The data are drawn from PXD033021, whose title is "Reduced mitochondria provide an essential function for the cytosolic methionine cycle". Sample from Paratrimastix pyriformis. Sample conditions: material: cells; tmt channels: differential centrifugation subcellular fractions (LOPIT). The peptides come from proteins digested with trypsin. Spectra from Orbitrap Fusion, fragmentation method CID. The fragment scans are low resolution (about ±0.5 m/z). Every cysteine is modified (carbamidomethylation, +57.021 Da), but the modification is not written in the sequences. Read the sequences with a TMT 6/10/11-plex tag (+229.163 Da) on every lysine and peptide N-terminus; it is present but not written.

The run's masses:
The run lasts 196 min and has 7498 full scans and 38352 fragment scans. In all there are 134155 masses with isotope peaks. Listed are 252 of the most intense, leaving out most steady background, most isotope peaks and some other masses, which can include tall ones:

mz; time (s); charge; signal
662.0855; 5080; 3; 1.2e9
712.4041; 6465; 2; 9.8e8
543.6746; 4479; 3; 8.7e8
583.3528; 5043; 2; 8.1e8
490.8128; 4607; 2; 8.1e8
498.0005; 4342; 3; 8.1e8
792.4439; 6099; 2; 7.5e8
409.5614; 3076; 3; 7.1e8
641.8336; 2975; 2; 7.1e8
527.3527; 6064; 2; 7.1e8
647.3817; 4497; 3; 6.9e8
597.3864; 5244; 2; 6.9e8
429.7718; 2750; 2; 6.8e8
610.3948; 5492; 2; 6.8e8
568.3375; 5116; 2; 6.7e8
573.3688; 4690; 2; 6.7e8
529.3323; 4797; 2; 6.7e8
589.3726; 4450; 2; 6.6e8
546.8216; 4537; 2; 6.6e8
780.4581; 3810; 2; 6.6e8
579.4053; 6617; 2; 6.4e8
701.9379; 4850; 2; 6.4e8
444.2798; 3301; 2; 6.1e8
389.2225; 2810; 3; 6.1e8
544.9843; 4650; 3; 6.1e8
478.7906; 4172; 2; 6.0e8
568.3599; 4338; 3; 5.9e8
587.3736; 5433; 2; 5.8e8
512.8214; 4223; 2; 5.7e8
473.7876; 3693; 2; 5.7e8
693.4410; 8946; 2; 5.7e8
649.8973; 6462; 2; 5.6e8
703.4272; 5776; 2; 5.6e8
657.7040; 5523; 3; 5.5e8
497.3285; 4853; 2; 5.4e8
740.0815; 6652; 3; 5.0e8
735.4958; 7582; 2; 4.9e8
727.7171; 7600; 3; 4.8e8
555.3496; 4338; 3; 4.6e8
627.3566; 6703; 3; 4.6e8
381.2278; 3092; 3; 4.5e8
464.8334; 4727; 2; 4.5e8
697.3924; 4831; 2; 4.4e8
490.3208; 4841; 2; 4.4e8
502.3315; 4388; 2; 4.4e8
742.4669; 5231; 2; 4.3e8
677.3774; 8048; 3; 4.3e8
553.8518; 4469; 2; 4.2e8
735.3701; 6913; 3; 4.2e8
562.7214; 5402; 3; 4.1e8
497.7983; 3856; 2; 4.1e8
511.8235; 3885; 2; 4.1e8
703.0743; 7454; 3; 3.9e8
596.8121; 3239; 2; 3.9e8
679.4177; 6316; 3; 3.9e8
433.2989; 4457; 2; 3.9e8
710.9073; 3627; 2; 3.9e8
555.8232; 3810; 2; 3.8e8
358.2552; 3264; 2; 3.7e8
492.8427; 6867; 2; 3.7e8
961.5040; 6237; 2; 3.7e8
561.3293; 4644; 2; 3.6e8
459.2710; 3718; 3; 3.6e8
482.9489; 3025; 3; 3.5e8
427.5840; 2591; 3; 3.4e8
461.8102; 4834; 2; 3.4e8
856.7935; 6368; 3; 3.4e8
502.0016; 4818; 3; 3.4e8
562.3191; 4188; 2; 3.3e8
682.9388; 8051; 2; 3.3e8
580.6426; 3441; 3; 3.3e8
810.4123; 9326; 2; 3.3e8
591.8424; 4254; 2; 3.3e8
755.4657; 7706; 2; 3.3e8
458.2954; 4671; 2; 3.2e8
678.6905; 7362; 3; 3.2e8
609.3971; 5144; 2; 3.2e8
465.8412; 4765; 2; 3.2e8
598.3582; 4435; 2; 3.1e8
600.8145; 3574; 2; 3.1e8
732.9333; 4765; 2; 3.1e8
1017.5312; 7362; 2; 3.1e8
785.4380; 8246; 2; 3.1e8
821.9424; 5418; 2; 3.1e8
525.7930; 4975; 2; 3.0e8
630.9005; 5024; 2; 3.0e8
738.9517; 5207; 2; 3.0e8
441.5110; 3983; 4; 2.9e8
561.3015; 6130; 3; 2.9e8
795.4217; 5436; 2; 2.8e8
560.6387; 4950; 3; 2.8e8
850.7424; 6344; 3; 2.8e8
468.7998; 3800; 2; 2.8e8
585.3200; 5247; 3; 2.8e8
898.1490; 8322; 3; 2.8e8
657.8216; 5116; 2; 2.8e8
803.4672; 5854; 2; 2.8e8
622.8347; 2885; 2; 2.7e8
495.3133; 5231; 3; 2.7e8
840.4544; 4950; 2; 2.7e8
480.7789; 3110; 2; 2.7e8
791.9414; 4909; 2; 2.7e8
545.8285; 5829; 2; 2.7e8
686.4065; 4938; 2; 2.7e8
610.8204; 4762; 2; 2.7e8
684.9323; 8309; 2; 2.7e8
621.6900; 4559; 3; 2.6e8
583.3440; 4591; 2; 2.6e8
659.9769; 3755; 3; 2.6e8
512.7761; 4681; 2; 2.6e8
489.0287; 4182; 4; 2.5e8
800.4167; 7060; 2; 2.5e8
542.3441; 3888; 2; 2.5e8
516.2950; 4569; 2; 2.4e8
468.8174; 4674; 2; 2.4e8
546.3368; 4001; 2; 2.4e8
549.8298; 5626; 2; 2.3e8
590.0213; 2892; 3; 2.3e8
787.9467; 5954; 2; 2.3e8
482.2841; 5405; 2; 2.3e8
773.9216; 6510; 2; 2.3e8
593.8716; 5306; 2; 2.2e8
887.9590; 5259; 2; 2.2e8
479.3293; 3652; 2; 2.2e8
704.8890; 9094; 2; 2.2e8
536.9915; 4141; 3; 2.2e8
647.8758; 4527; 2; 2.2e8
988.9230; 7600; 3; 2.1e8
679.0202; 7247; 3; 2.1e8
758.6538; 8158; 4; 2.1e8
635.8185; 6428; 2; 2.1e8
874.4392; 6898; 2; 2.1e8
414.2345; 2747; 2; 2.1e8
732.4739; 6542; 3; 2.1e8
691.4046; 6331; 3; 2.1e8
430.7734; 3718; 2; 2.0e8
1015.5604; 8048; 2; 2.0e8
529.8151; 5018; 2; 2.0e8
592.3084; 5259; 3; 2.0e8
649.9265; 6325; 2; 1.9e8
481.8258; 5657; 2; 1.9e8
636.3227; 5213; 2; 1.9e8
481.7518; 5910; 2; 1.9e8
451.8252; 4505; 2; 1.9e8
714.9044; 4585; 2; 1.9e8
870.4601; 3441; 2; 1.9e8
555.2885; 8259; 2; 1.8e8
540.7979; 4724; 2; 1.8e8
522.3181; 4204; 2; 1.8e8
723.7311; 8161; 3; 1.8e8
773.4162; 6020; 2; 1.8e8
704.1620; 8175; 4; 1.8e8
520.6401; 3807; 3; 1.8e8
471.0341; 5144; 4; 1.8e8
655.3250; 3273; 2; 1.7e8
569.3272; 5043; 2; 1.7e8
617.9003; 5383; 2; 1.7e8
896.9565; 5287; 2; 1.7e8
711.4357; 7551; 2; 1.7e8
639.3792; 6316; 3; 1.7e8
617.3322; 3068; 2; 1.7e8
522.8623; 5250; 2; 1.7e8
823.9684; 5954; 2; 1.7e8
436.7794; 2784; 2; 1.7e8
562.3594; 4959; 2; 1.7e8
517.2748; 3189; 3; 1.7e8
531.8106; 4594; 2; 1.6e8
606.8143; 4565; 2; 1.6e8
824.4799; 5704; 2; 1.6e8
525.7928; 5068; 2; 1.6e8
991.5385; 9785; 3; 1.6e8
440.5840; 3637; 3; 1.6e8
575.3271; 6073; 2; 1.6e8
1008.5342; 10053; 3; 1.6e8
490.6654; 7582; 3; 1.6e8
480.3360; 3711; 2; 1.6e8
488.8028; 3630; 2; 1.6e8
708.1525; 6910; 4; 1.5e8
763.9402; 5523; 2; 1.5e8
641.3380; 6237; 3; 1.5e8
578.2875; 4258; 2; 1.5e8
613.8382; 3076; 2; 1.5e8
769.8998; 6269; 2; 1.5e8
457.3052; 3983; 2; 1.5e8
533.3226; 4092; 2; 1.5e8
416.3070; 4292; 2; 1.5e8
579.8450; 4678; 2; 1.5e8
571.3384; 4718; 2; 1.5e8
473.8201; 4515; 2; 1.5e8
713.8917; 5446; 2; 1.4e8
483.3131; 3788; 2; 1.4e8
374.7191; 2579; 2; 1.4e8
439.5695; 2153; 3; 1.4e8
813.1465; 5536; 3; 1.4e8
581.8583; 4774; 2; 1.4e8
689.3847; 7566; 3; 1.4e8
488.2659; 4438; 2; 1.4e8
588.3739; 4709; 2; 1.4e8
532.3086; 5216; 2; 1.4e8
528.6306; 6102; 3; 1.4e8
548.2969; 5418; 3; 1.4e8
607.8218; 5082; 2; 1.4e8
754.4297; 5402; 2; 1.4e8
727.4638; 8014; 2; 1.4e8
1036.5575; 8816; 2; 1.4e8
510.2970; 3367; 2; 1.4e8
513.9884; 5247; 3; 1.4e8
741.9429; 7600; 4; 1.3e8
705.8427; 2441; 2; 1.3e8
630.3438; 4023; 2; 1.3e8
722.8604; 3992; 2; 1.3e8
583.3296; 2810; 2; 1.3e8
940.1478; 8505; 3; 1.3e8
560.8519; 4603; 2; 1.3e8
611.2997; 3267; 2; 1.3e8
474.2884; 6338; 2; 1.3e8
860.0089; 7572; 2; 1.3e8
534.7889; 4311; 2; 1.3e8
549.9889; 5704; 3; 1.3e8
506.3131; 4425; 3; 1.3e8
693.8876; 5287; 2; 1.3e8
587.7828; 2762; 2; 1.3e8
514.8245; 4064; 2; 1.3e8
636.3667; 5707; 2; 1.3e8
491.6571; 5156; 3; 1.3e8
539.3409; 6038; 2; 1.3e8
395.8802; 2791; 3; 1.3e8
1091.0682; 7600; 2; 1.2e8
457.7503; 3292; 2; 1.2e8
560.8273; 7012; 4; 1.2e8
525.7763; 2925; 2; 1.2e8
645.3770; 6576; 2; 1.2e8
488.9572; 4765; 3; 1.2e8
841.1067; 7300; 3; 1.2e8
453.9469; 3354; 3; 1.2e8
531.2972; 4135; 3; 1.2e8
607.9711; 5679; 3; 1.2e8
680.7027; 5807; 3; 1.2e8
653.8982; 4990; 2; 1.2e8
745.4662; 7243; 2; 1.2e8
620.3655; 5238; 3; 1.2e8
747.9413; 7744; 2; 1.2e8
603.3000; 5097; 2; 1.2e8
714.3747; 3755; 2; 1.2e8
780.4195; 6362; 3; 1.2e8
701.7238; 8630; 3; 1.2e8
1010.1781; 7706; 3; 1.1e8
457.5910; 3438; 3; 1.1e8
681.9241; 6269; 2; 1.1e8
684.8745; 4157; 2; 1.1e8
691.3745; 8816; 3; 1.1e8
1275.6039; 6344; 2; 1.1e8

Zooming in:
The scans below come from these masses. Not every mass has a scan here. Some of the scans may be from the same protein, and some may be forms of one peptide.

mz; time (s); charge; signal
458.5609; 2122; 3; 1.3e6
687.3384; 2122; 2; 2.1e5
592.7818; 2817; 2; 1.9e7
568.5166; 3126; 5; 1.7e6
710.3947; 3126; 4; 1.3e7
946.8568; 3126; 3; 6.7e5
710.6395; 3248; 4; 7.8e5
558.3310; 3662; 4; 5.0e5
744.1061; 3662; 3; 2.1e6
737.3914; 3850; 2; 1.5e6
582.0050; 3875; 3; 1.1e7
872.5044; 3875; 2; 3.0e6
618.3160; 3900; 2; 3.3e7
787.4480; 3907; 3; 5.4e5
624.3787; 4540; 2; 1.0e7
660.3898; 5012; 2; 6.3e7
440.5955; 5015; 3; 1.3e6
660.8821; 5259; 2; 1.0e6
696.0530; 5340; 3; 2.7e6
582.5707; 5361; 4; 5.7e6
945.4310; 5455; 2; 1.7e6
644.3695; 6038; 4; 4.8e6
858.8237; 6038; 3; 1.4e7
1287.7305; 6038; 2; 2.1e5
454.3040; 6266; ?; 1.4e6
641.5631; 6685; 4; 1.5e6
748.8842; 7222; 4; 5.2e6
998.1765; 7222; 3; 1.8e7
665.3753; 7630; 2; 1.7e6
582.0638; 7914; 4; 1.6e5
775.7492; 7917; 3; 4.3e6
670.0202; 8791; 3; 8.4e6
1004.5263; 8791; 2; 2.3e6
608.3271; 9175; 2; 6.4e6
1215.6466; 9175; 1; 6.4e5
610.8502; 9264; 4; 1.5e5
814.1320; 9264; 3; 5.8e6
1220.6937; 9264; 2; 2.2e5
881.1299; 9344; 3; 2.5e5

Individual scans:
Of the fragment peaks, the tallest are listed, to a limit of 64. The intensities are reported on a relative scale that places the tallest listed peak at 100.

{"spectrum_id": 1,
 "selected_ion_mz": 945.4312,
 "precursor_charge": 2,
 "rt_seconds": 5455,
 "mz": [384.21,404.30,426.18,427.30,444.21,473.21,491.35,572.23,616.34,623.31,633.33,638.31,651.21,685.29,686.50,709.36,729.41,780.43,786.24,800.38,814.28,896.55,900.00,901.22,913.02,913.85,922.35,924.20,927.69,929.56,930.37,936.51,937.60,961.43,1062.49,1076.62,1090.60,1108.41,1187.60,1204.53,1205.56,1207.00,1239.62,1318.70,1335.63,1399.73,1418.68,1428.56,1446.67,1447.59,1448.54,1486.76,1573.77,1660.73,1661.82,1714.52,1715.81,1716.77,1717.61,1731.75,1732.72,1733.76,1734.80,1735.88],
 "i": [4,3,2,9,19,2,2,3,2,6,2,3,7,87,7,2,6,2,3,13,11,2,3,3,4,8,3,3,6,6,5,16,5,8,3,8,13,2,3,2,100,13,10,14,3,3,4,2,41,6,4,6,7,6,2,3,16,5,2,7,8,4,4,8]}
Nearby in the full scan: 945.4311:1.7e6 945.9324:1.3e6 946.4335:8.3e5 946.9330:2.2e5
Best match: SSSCYFEDLQPGDR 0.99
Fragment annotation:
  444.21 y4
  572.23 y5
  685.29 y6
  800.38 y7
  929.56 y8
  1076.62 y9
  1239.62 y10
  1399.73 y11
  1486.76 y12
  1573.77 y13
  404.30 b2
  491.35 b3
  651.21 b4
  814.28 b5
  961.43 b6
  1090.60 b7
  1205.56 b8
  1318.70 b9
  1446.67 b10
  1715.81 b13
  427.30 y4-NH3
  473.21 b3-H2O
  633.33 b4-H2O
  1187.60 b8-H2O
  1428.56 b10-H2O
  623.31 a4
  1062.49 a7
  1418.68 a10
  936.51 precursor-H2O++
  1447.59 b10 13C
  1716.77 b13 13C

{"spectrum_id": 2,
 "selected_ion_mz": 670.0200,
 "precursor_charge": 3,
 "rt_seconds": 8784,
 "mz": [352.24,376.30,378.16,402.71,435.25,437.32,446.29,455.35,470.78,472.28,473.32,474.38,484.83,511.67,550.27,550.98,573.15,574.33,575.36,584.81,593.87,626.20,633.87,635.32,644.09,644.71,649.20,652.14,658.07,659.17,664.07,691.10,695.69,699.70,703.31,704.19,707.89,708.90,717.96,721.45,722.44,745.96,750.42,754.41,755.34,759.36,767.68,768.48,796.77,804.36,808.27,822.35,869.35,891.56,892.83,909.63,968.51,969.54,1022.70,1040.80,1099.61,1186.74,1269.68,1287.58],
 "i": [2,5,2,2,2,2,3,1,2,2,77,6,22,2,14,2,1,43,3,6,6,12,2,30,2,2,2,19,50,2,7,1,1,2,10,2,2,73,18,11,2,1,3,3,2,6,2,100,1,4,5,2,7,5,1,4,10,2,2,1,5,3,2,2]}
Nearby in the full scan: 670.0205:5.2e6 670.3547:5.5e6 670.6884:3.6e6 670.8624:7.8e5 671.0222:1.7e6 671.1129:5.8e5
Best match: FCFANVMSTFTPK 0.99
Fragment annotation:
  376.30 y1
  473.32 y2
  574.33 y3
  721.45 y4
  909.63 y6
  869.35 b5
  968.51 b6
  484.83 b6++
  1099.61 b7
  550.27 b7++
  593.87 b8++
  1287.58 b9
  717.96 b10++
  768.48 b11++
  703.31 y4-H2O
  891.56 y6-H2O
  446.29 y6-H2O++
  584.81 b8-H2O++
  635.32 b9-H2O++
  708.90 b10-H2O++
  759.36 b11-H2O++
  664.07 precursor-H2O+++
  474.38 y2 13C
  575.36 y3 13C
  704.19 y4-H2O 13C
  722.44 y4 13C
  969.54 b6 13C

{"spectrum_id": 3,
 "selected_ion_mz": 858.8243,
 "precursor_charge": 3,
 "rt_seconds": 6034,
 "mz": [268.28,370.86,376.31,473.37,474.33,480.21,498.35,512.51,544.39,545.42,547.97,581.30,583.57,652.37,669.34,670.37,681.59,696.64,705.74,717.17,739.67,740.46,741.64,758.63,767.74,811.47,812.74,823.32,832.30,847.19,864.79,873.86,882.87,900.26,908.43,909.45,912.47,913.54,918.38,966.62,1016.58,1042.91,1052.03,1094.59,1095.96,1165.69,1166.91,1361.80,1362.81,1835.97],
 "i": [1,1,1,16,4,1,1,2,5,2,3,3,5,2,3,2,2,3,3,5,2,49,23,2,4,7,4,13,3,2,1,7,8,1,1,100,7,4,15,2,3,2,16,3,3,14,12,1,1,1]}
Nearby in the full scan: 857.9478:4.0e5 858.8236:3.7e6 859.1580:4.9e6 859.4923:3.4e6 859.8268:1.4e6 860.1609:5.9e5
Best match: APVATPAEGAAPVATETAPVAPK 0.99
Fragment annotation:
  376.31 y1
  473.37 y2
  544.39 y3
  740.46 y5
  811.47 y6
  912.47 y7
  705.74 y12++
  669.34 b5
  966.62 b8
  1094.59 b10
  547.97 b10++
  1165.69 b11
  583.57 b11++
  1361.80 b13
  681.59 b13++
  717.17 b14++
  832.30 b16++
  918.38 b18++
  1052.03 b21++
  696.64 y12-H2O++
  758.63 b15-H2O++
  909.45 b18-H2O++
  823.32 b16-H2O++ or b16-NH3++
  474.33 y2 13C
  545.42 y3 13C
  741.64 y5 13C
  913.54 y7 13C
  1362.81 b13 13C

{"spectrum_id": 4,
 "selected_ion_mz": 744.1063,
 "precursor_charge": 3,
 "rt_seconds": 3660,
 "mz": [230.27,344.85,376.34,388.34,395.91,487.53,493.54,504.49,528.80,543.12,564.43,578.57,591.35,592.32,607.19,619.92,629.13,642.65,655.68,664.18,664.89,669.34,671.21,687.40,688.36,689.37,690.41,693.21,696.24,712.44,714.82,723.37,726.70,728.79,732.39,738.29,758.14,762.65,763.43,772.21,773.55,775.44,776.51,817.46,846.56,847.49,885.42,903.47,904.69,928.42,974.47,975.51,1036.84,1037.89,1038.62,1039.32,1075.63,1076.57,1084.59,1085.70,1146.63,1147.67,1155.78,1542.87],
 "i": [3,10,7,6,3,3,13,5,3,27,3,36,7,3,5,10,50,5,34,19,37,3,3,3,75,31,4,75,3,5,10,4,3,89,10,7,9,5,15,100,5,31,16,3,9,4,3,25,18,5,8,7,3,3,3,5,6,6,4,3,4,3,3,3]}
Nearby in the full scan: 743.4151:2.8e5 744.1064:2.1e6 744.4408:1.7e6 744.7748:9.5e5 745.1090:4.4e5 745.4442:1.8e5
Best match: EKTPAVATAGASPSQK 0.99
Fragment annotation:
  376.34 y1
  591.35 y3
  688.36 y4
  344.85 y4++
  775.44 y5
  388.34 y5++
  846.56 y6
  903.47 y7
  974.47 y8
  1075.63 y9
  1146.63 y10
  758.14 y14++
  817.46 b3
  493.54 b5++
  1084.59 b6
  543.12 b6++
  1155.78 b7
  578.57 b7++
  629.13 b8++
  664.89 b9++
  693.21 b10++
  728.79 b11++
  1542.87 b12
  772.21 b12++
  885.42 y7-H2O
  619.92 b8-H2O++
  763.43 b12-NH3++ or b12-H2O++
  592.32 y3 13C
  689.37 y4 13C
  776.51 y5 13C
  847.49 y6 13C
  1085.70 b6 13C
  1147.67 y10 13C

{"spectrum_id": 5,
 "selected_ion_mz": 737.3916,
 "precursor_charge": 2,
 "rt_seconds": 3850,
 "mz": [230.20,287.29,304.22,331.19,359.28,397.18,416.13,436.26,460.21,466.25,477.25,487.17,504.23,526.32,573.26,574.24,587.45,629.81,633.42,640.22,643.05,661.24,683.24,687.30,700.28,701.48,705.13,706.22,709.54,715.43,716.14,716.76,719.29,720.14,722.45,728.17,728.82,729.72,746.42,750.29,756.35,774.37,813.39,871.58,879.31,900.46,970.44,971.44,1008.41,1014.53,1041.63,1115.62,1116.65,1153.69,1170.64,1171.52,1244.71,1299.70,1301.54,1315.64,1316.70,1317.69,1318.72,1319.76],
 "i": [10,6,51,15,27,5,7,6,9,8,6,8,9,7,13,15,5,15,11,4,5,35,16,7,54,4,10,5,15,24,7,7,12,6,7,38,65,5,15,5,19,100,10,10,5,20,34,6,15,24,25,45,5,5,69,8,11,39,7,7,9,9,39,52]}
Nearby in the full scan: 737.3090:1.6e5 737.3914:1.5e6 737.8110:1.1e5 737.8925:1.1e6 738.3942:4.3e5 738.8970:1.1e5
Best match: ETNSLPVAEER 0.99
Fragment annotation:
  304.22 y2
  504.23 y4
  700.28 y6
  813.39 y7
  900.46 y8
  1014.53 y9
  1115.62 y10
  359.28 b1
  460.21 b2
  574.24 b3
  661.24 b4
  774.37 b5
  871.58 b6
  970.44 b7
  1041.63 b8
  1170.64 b9
  1299.70 b10
  287.29 y2-NH3
  416.13 y3-NH3
  487.17 y4-NH3
  756.35 b5-H2O
  1153.69 b9-NH3
  331.19 a1
  633.42 a4
  746.42 a5
  728.82 precursor-H2O++
  971.44 b7 13C
  1116.65 y10 13C
  1171.52 b9 13C

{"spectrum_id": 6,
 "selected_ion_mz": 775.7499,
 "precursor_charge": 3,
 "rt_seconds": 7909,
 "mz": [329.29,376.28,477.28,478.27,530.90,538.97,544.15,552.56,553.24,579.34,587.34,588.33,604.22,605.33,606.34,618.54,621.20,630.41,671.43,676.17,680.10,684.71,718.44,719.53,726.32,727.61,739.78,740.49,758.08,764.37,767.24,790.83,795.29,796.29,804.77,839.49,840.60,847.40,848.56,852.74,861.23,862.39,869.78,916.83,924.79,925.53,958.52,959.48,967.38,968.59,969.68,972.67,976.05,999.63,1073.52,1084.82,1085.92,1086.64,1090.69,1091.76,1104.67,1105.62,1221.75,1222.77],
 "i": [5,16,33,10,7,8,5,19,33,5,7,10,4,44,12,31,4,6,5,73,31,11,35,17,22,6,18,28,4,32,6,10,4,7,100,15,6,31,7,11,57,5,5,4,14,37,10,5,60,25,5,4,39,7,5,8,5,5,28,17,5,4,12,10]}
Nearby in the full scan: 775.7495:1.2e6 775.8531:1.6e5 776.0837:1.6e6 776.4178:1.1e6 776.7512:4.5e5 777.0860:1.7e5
Best match: VYSFLQHMDQELQTK 0.99
Fragment annotation:
  376.28 y1
  477.28 y2
  605.33 y3
  718.44 y4
  847.40 y5
  1090.69 y7
  1221.75 y8
  680.10 y9++
  329.29 b1
  579.34 b3
  726.32 b4
  839.49 b5
  967.38 b6
  1104.67 b7
  553.24 b7++
  618.54 b8++
  676.17 b9++
  739.78 b10++
  804.77 b11++
  861.23 b12++
  924.79 b13++
  587.34 y3-H2O
  588.33 y3-NH3
  958.52 y6-NH3
  1073.52 y7-NH3
  1086.64 b7-H2O
  478.27 y2 13C
  606.34 y3 13C
  719.53 y4 13C
  840.60 b5 13C
  848.56 y5 13C
  959.48 y6-NH3 13C
  1091.76 y7 13C
  1222.77 y8 13C

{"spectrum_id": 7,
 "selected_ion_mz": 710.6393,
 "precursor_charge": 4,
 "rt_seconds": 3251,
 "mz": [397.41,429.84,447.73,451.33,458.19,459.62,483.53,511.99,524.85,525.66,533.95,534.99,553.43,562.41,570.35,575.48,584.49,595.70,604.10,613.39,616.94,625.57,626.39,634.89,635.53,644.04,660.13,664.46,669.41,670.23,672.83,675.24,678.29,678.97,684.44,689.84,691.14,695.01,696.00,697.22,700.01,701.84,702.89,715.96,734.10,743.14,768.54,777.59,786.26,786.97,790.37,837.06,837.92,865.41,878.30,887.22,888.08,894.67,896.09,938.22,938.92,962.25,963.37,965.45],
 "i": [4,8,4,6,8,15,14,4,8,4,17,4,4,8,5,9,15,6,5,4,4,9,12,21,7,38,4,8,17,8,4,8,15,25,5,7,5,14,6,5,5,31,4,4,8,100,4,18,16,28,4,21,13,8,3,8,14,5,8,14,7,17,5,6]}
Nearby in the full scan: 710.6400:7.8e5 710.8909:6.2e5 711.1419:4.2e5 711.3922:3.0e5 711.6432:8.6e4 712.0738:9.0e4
Best match: RAPAPATATTTSPTPAAQ[Deamidated]QPPRPAPR 0.60 / RAPAPATATTTSPTPAAQQ[Deamidated]PPRPAPR 0.25
Localization is not certain.
Fragment annotation under the best match:
  790.37 y7
  644.04 y12++
  743.14 y14++
  837.06 y16++
  938.22 y18++
  894.67 b7
  483.53 b8++
  533.95 b9++
  584.49 b10++
  634.89 b11++
  678.29 b12++
  777.59 b14++ or y15-H2O++

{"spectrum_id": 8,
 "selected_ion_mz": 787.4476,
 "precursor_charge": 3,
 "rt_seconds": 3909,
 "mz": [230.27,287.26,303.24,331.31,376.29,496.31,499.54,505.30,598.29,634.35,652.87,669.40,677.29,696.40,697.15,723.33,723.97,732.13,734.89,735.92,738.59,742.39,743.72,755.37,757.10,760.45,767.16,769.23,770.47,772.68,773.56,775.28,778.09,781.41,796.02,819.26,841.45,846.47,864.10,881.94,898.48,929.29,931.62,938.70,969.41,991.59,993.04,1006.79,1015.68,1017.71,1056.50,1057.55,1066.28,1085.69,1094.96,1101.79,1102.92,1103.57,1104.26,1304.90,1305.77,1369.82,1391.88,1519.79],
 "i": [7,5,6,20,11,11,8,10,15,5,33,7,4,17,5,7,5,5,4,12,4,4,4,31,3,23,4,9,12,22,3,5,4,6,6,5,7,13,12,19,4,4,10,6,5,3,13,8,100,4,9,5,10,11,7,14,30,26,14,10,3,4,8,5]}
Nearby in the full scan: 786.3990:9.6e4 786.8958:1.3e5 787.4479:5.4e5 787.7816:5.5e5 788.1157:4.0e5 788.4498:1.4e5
Best match: TPAVATAGASPSQ[Deamidated]KEEK 0.95
Fragment annotation:
  376.29 y1
  505.30 y2
  634.35 y3
  991.59 y4
  496.31 y4++
  1304.90 y7
  652.87 y7++
  1391.88 y8
  696.40 y8++
  732.13 y9++
  1519.79 y10
  760.45 y10++
  796.02 y11++
  846.47 y12++
  881.94 y13++
  931.62 y14++
  1015.68 y16++
  331.31 b1
  598.29 b4
  669.40 b5
  770.47 b6
  841.45 b7
  898.48 b8
  969.41 b9
  1056.50 b10
  1369.82 b13
  864.10 b14++
  993.04 b16++
  1103.57 y5-NH3
  303.24 a1
  1057.55 b10 13C
  1305.77 y7 13C

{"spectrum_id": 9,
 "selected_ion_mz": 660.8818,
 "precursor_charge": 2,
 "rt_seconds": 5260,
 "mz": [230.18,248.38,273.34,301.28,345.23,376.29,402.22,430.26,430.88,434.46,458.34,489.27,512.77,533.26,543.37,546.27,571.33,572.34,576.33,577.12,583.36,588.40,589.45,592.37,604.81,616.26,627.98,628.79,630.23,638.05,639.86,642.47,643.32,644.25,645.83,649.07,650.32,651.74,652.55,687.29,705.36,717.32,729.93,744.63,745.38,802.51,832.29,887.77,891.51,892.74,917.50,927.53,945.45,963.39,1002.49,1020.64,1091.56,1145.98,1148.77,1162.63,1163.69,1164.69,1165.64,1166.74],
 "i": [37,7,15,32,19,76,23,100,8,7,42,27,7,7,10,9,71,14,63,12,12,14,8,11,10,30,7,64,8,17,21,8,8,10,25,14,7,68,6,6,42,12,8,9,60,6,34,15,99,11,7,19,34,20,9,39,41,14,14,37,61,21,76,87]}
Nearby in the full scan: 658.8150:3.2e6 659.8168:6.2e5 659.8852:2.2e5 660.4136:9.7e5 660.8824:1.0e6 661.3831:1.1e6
Best match: AQ[Deamidated]WESIK 0.99
Fragment annotation:
  376.29 y1
  489.27 y2
  576.33 y3
  705.36 y4
  891.51 y5
  1020.64 y6
  301.28 b1
  430.26 b2
  616.26 b3
  745.38 b4
  832.29 b5
  945.45 b6
  687.29 y4-H2O
  1002.49 y6-H2O
  927.53 b6-H2O
  273.34 a1
  402.22 a2
  588.40 a3
  717.32 a4
  917.50 a6
  651.74 precursor-H2O++

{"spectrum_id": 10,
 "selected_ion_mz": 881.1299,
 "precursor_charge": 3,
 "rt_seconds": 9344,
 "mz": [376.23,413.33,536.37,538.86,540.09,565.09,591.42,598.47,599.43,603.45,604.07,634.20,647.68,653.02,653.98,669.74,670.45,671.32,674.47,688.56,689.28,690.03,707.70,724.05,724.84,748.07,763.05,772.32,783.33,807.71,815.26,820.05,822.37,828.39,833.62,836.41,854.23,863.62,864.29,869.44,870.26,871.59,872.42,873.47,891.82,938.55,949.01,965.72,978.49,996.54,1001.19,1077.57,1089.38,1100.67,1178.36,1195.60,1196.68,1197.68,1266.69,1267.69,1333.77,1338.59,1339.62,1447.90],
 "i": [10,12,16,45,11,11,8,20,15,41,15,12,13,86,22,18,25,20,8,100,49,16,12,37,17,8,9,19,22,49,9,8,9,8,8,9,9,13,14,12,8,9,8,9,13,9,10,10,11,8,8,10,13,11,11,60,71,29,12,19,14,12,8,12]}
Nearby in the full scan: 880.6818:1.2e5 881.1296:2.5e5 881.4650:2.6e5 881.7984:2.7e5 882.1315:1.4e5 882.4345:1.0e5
Best match: TPELPPLVEVAAPDEAAFNEFR 0.90
Fragment annotation:
  565.09 y4
  854.23 y7
  1195.60 y10
  598.47 y10++
  1266.69 y11
  634.20 y11++
  669.74 y12++
  670.45 b4
  538.86 b8++
  603.45 b9++
  653.02 b10++
  688.56 b11++
  724.05 b12++
  772.32 b13++
  965.72 b17++
  783.33 y6 or y14++
  836.41 y7-H2O or a6

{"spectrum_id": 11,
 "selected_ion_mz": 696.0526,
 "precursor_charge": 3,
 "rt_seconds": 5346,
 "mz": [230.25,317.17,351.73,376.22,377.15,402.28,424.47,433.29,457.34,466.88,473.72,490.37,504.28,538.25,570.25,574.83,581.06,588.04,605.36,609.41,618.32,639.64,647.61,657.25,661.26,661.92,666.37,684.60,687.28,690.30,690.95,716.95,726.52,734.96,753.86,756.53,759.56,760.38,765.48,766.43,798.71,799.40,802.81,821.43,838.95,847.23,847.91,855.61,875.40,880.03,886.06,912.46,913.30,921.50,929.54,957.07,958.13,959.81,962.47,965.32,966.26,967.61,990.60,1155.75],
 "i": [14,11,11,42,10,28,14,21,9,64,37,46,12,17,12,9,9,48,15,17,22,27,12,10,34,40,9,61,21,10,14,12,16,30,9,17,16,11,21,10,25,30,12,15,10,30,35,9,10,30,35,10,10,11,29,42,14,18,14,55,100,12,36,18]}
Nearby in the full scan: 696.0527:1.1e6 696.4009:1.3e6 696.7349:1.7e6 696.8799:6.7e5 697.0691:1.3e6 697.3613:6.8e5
Best match: KDEDEVFFQGGK 0.99
Fragment annotation:
  376.22 y1
  433.29 y2
  490.37 y3
  618.32 y4
  765.48 y5
  912.46 y6
  351.73 b2++
  473.72 b4++
  538.25 b5++
  588.04 b6++
  661.26 b7++
  734.96 b8++
  799.40 b9++
  690.30 precursor-H2O+++
  377.15 y1 13C
  766.43 y5 13C

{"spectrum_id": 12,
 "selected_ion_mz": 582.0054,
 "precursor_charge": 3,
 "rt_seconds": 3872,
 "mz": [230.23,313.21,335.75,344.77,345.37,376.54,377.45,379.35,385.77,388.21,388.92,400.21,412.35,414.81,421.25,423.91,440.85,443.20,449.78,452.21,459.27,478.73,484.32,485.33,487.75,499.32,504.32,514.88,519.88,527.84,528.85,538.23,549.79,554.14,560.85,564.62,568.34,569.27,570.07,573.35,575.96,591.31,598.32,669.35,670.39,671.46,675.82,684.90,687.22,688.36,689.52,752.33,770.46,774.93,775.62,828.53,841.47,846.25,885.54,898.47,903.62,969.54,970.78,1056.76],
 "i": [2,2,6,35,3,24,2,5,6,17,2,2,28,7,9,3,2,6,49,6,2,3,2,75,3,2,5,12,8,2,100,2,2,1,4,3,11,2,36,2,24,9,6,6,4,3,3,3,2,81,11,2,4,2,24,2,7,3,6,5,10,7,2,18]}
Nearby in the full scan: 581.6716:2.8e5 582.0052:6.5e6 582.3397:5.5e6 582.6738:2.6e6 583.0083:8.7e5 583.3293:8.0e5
Relative to scan 4, the neutral mass is about 486.30 Da lighter. Shared peaks include scan 4's y3, y4, y4++, y5, y5++ and y7. Moved by the same mass, divided by the ion's charge: that scan's b6 to 598.32 (b4 here), b7 to 669.35 (b5 here), b9++ to 421.25 (b7++ here), b10++ to 449.78 (b8++ here), b11++ to 485.33 (b9++ here).
Best match: TPAVATAGASPSQK 0.99
Fragment annotation:
  504.32 y2
  591.31 y3
  688.36 y4
  344.77 y4++
  775.62 y5
  388.21 y5++
  423.91 y6++
  903.62 y7
  452.21 y7++
  487.75 y8++
  538.23 y9++
  499.32 b3
  598.32 b4
  669.35 b5
  770.46 b6
  841.47 b7
  421.25 b7++
  898.47 b8
  449.78 b8++
  969.54 b9
  485.33 b9++
  1056.76 b10
  528.85 b10++
  684.90 b13++
  573.35 y3-H2O
  828.53 y6-H2O
  412.35 b7-H2O++
  568.34 b11-H2O++
  575.96 precursor-H2O+++
  689.52 y4 13C

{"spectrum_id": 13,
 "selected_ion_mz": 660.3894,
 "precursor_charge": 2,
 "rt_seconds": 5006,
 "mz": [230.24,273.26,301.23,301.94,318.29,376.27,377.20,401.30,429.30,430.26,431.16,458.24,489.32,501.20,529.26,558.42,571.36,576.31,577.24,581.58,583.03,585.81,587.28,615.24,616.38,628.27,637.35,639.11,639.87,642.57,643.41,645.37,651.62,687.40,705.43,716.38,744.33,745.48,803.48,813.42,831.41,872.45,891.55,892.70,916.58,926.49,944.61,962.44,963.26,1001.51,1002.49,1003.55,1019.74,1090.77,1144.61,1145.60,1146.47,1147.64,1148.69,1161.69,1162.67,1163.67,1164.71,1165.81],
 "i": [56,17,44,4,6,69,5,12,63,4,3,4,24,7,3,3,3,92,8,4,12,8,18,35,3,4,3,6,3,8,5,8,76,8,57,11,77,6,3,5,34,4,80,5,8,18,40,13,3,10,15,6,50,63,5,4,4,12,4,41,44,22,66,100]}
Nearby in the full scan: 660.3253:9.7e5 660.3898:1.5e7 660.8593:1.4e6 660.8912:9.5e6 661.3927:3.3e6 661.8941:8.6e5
Relative to scan 9, the neutral mass is about 0.98 Da lighter. The peaks in common include that scan's b1, y1, y2, y3, y4 and y5.
Best match: AQWESIK 0.99
Fragment annotation:
  376.27 y1
  489.32 y2
  576.31 y3
  705.43 y4
  891.55 y5
  1019.74 y6
  301.23 b1
  429.30 b2
  615.24 b3
  744.33 b4
  831.41 b5
  944.61 b6
  558.42 y3-H2O
  687.40 y4-H2O
  1001.51 y6-H2O
  1002.49 y6-NH3
  813.42 b5-H2O
  926.49 b6-H2O
  273.26 a1
  401.30 a2
  587.28 a3
  716.38 a4
  803.48 a5
  916.58 a6
  651.62 precursor-H2O++
  377.20 y1 13C
  430.26 b2 13C
  577.24 y3 13C
  616.38 b3 13C
  745.48 b4 13C
  892.70 y5 13C
  1003.55 y6-NH3 13C

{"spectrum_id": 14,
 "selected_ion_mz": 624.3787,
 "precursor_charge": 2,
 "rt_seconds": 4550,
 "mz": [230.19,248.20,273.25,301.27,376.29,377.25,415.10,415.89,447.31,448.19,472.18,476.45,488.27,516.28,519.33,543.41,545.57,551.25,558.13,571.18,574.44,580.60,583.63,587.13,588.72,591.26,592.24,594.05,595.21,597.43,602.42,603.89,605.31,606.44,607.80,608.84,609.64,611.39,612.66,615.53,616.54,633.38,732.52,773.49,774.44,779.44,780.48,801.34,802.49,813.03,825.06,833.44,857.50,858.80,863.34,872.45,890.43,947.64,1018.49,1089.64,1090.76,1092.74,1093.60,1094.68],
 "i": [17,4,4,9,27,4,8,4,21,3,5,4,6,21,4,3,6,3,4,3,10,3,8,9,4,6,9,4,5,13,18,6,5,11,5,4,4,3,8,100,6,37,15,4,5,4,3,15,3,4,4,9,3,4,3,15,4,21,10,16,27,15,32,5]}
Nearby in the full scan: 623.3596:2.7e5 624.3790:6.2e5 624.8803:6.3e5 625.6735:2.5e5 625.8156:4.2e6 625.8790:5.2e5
Best match: ANTVWAK 0.99
Fragment annotation:
  376.29 y1
  447.31 y2
  633.38 y3
  732.52 y4
  833.44 y5
  947.64 y6
  301.27 b1
  415.10 b2
  516.28 b3
  801.34 b5
  872.45 b6
  597.43 b4-H2O
  273.25 a1
  488.27 a3
  773.49 a5
  615.53 precursor-H2O++
  377.25 y1 13C
  448.19 y2 13C
  802.49 b5 13C

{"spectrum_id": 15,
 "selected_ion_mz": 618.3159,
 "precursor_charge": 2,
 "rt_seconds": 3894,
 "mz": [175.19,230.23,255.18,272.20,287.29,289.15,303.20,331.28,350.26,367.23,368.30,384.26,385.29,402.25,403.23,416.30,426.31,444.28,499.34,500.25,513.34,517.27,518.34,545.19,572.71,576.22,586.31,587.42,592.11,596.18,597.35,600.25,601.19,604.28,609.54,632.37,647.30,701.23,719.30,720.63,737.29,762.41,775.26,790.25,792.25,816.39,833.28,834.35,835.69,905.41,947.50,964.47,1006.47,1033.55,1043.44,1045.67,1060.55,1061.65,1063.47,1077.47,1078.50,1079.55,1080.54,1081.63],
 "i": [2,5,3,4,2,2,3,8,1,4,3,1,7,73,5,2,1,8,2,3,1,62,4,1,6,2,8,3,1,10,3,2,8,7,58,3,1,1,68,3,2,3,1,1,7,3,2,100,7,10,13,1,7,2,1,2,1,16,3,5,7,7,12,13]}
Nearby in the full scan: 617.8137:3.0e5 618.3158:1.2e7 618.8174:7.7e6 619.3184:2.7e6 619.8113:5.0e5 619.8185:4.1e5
Best match: TLCDDLNR 0.99
Fragment annotation:
  175.19 y1
  289.15 y2
  402.25 y3
  517.27 y4
  632.37 y5
  792.25 y6
  905.41 y7
  331.28 b1
  444.28 b2
  604.28 b3
  719.30 b4
  834.35 b5
  947.50 b6
  1061.65 b7
  272.20 y2-NH3
  385.29 y3-NH3
  499.34 y4-H2O
  500.25 y4-NH3
  426.31 b2-H2O
  586.31 b3-H2O
  816.39 b5-H2O
  303.20 a1
  416.30 a2
  609.54 precursor-H2O++
  403.23 y3 13C
  518.34 y4 13C
  587.42 b3-H2O 13C

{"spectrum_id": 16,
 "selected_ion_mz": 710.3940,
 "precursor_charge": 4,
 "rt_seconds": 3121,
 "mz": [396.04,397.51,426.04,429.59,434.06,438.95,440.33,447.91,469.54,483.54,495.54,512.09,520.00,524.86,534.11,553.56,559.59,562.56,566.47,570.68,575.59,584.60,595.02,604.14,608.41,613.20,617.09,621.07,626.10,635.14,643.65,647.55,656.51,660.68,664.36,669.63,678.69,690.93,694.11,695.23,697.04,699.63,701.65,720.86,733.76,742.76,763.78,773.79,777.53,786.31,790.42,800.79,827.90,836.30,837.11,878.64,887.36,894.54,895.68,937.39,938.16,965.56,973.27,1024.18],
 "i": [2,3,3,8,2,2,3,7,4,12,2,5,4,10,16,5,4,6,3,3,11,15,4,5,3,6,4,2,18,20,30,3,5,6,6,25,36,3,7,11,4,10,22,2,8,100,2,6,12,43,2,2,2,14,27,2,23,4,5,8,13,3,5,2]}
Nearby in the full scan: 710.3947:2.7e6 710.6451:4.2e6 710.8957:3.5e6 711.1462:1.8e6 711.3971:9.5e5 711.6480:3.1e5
Best match: RAPAPATATTTSPTPAAQQPPRPAPR 0.99
Fragment annotation:
  790.42 y7
  643.65 y12++
  742.76 y14++
  786.31 y15++
  836.30 y16++
  887.36 y17++
  894.54 b7
  965.56 b8
  483.54 b8++
  534.11 b9++
  584.60 b10++
  635.14 b11++
  678.69 b12++
  608.41 b4-NH3

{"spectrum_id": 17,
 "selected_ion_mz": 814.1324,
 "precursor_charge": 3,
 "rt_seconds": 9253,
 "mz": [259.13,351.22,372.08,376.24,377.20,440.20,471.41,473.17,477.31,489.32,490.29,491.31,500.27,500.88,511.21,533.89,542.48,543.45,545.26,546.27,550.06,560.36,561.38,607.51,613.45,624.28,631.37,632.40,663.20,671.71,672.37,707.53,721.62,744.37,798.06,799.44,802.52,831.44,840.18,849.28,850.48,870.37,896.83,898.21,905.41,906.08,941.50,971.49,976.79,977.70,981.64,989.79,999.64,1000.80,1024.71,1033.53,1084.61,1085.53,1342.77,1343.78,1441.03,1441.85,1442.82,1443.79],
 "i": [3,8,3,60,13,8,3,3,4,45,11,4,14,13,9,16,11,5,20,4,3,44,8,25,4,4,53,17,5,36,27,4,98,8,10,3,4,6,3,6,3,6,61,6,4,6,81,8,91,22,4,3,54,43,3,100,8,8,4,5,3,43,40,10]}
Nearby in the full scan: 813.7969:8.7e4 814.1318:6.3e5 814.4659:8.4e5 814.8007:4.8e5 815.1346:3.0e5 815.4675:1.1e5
Best match: SLDPPMTLEEVPASIAALK 0.99
Fragment annotation:
  376.24 y1
  489.32 y2
  560.36 y3
  631.37 y4
  744.37 y5
  831.44 y6
  999.64 y8
  500.27 y8++
  550.06 y9++
  545.26 b3
  870.37 b6
  971.49 b7
  1084.61 b8
  607.51 b9++
  1342.77 b10
  671.71 b10++
  1441.85 b11
  721.62 b11++
  905.41 b15++
  976.79 b17++
  1033.53 b18++
  613.45 y4-H2O
  981.64 y8-H2O
  624.28 b4-H2O
  377.20 y1 13C
  490.29 y2 13C
  546.27 b3 13C
  561.38 y3 13C
  632.40 y4 13C
  1000.80 y8 13C
  1442.82 b11 13C

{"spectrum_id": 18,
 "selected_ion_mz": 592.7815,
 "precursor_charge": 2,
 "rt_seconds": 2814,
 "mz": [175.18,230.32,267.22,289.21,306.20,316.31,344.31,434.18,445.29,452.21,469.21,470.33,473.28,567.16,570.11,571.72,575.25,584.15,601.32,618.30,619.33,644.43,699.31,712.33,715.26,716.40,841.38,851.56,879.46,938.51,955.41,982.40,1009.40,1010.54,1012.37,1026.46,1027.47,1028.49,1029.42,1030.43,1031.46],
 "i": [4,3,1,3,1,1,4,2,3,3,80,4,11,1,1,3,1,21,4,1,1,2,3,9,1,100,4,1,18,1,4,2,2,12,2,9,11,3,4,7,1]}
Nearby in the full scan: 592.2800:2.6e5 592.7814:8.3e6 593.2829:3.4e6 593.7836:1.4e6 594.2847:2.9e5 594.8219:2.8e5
Best match: NEQDYMR 0.99
Fragment annotation:
  175.18 y1
  306.20 y2
  469.21 y3
  712.33 y5
  841.38 y6
  344.31 b1
  473.28 b2
  601.32 b3
  716.40 b4
  879.46 b5
  1010.54 b6
  289.21 y2-NH3
  452.21 y3-NH3
  699.31 b4-NH3
  445.29 a2
  470.33 y3 13C

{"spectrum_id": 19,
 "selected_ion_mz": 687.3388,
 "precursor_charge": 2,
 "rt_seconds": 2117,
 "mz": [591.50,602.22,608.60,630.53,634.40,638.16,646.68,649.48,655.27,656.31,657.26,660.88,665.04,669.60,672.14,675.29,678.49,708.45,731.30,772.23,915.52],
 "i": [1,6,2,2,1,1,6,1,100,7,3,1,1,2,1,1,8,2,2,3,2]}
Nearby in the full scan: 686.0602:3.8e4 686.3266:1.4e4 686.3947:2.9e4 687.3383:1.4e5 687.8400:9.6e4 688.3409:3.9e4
Best match: EQDELAHM[Oxidation]R 0.90
Fragment annotation:
  772.23 y6
  602.22 b3
  731.30 b4
  678.49 precursor-H2O++

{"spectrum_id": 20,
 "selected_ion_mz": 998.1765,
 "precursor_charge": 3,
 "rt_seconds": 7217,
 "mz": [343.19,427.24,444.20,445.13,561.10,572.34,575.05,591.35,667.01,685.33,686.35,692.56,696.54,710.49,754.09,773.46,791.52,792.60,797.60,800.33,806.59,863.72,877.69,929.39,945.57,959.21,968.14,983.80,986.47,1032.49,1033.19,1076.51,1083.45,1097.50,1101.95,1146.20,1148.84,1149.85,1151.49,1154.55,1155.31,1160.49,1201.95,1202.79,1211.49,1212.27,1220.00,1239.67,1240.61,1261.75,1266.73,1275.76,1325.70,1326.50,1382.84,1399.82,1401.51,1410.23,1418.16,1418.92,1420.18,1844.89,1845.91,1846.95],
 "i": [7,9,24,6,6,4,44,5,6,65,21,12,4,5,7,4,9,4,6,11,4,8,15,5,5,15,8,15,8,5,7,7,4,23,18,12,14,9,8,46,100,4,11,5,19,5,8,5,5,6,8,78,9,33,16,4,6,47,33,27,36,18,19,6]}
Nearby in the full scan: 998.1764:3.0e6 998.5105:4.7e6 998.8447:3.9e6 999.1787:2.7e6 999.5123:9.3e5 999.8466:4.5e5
Relative to scan 1, the neutral mass is about 1102.66 Da heavier. The peaks in common include that scan's y5, y6, y7, y8, y9, y10 and y11.
Best match: LTFTVKPSSSSCYFEDLQPGDR 0.99
Fragment annotation:
  572.34 y5
  685.33 y6
  800.33 y7
  929.39 y8
  1076.51 y9
  1239.67 y10
  1399.82 y11
  1844.89 y16
  1101.95 y17++
  1151.49 y18++
  1201.95 y19++
  1325.70 y21++
  591.35 b3
  692.56 b4
  791.52 b5
  1148.84 b6
  575.05 b6++
  667.01 b8++
  1420.18 b9
  710.49 b9++
  754.09 b10++
  797.60 b11++
  877.69 b12++
  959.21 b13++
  1032.49 b14++
  1097.50 b15++
  1154.55 b16++
  1211.49 b17++
  427.24 y4-NH3
  773.46 b5-H2O
  444.20 y4 or b2
  686.35 y6 13C
  792.60 b5 13C
  1149.85 b6 13C
  1240.61 y10 13C
  1845.91 y16 13C

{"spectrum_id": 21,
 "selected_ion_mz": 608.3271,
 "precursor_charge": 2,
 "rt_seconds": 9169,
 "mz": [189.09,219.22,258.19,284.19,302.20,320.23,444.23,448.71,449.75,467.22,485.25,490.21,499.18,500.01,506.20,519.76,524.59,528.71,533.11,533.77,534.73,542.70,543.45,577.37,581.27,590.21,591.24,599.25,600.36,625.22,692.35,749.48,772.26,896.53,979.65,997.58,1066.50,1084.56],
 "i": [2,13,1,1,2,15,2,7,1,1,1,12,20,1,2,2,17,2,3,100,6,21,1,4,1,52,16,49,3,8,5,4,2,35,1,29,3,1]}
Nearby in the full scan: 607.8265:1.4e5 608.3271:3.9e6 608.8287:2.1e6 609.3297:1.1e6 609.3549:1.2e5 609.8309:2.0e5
Best match: DVFTGFTSL 0.99
Fragment annotation:
  219.22 y2
  320.23 y3
  524.59 y5
  625.22 y6
  772.26 y7
  444.23 b2
  692.35 b4
  749.48 b5
  896.53 b6
  997.58 b7
  1084.56 b8
  506.20 y5-H2O
  1066.50 b8-H2O
  599.25 precursor-H2O++

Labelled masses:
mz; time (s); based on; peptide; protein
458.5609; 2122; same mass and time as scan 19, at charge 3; EQDELAHM[Oxidation]R; Cytosolic iron-sulfur protein assembly protein CIAO1 homolog (A0ABQ8USK4)
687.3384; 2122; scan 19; EQDELAHM[Oxidation]R; Cytosolic iron-sulfur protein assembly protein CIAO1 homolog (A0ABQ8USK4)
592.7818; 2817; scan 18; NEQDYMR; Copii-coated vesicle protein (A0ABQ8UJE8)
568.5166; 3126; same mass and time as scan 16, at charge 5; RAPAPATATTTSPTPAAQQPPRPAPR; Cytosolic iron-sulfur protein assembly protein CIAO1 homolog (A0ABQ8USK4)
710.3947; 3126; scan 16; RAPAPATATTTSPTPAAQQPPRPAPR; Cytosolic iron-sulfur protein assembly protein CIAO1 homolog (A0ABQ8USK4)
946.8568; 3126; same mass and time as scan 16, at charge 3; RAPAPATATTTSPTPAAQQPPRPAPR; Cytosolic iron-sulfur protein assembly protein CIAO1 homolog (A0ABQ8USK4)
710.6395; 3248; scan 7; RAPAPATATTTSPTPAAQ[Deamidated]QPPRPAPR (site uncertain); Cytosolic iron-sulfur protein assembly protein CIAO1 homolog (A0ABQ8USK4)
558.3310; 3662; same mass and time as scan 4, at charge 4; EKTPAVATAGASPSQK; Cytosolic iron-sulfur protein assembly protein CIAO1 homolog (A0ABQ8USK4)
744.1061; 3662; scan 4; EKTPAVATAGASPSQK; Cytosolic iron-sulfur protein assembly protein CIAO1 homolog (A0ABQ8USK4)
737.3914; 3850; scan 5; ETNSLPVAEER; Cytosolic iron-sulfur protein assembly protein CIAO1 homolog (A0ABQ8USK4)
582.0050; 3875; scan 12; TPAVATAGASPSQK; Cytosolic iron-sulfur protein assembly protein CIAO1 homolog (A0ABQ8USK4)
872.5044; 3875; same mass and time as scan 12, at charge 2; TPAVATAGASPSQK; Cytosolic iron-sulfur protein assembly protein CIAO1 homolog (A0ABQ8USK4)
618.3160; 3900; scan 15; TLCDDLNR; Cytosolic iron-sulfur protein assembly protein CIAO1 homolog (A0ABQ8USK4)
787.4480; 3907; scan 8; TPAVATAGASPSQ[Deamidated]KEEK; Cytosolic iron-sulfur protein assembly protein CIAO1 homolog (A0ABQ8USK4)
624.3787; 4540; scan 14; ANTVWAK; Cytosolic iron-sulfur protein assembly protein CIAO1 homolog (A0ABQ8USK4)
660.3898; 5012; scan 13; AQWESIK; Cytosolic iron-sulfur protein assembly protein CIAO1 homolog (A0ABQ8USK4)
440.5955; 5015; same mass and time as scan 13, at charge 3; AQWESIK; Cytosolic iron-sulfur protein assembly protein CIAO1 homolog (A0ABQ8USK4)
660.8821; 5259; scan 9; AQ[Deamidated]WESIK; Cytosolic iron-sulfur protein assembly protein CIAO1 homolog (A0ABQ8USK4)
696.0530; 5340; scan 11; KDEDEVFFQGGK; Cytosolic iron-sulfur protein assembly protein CIAO1 homolog (A0ABQ8USK4)
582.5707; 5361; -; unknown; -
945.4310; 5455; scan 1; SSSCYFEDLQPGDR; Copii-coated vesicle protein (A0ABQ8UJE8)
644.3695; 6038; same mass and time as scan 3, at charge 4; APVATPAEGAAPVATETAPVAPK; Cytosolic iron-sulfur protein assembly protein CIAO1 homolog (A0ABQ8USK4)
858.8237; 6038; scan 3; APVATPAEGAAPVATETAPVAPK; Cytosolic iron-sulfur protein assembly protein CIAO1 homolog (A0ABQ8USK4)
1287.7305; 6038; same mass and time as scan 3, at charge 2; APVATPAEGAAPVATETAPVAPK; Cytosolic iron-sulfur protein assembly protein CIAO1 homolog (A0ABQ8USK4)
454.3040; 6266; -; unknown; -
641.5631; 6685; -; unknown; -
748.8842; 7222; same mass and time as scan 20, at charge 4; LTFTVKPSSSSCYFEDLQPGDR; Copii-coated vesicle protein (A0ABQ8UJE8)
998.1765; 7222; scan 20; LTFTVKPSSSSCYFEDLQPGDR; Copii-coated vesicle protein (A0ABQ8UJE8)
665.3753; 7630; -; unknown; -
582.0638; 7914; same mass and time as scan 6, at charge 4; VYSFLQHMDQELQTK; Cytosolic iron-sulfur protein assembly protein CIAO1 homolog (A0ABQ8USK4)
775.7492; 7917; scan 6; VYSFLQHMDQELQTK; Cytosolic iron-sulfur protein assembly protein CIAO1 homolog (A0ABQ8USK4)
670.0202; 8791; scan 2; FCFANVMSTFTPK; Copii-coated vesicle protein (A0ABQ8UJE8)
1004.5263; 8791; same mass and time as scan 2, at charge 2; FCFANVMSTFTPK; Copii-coated vesicle protein (A0ABQ8UJE8)
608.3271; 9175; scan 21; DVFTGFTSL; Cytosolic iron-sulfur protein assembly protein CIAO1 homolog (A0ABQ8USK4)
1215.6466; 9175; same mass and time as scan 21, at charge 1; DVFTGFTSL; Cytosolic iron-sulfur protein assembly protein CIAO1 homolog (A0ABQ8USK4)
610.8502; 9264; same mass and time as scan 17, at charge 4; SLDPPMTLEEVPASIAALK; Cytosolic iron-sulfur protein assembly protein CIAO1 homolog (A0ABQ8USK4)
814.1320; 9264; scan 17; SLDPPMTLEEVPASIAALK; Cytosolic iron-sulfur protein assembly protein CIAO1 homolog (A0ABQ8USK4)
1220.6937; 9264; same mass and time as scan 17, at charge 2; SLDPPMTLEEVPASIAALK; Cytosolic iron-sulfur protein assembly protein CIAO1 homolog (A0ABQ8USK4)
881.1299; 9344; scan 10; TPELPPLVEVAAPDEAAFNEFR; Cytosolic iron-sulfur protein assembly protein CIAO1 homolog (A0ABQ8USK4)

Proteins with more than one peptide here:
- Scans 1, 2, 18 and 20: 4 peptides of Copii-coated vesicle protein (PAPYR_4655, A0ABQ8UJE8). These scans cover residues 19-40, 90-102 and 141-147 of its 196 residues.
- Scans 3, 4, 5, 6, 7, 8, 9, 10, 11, 12, 13, 14, 15, 16, 17, 19 and 21: 15 peptides of Cytosolic iron-sulfur protein assembly protein CIAO1 homolog (PAPYR_1294, A0ABQ8USK4). These scans cover residues 375-415, 472-486, 507-515, 538-548, 607-613, 640-647, 766-777, 803-830, 854-879 and 896-925 of its 948 residues.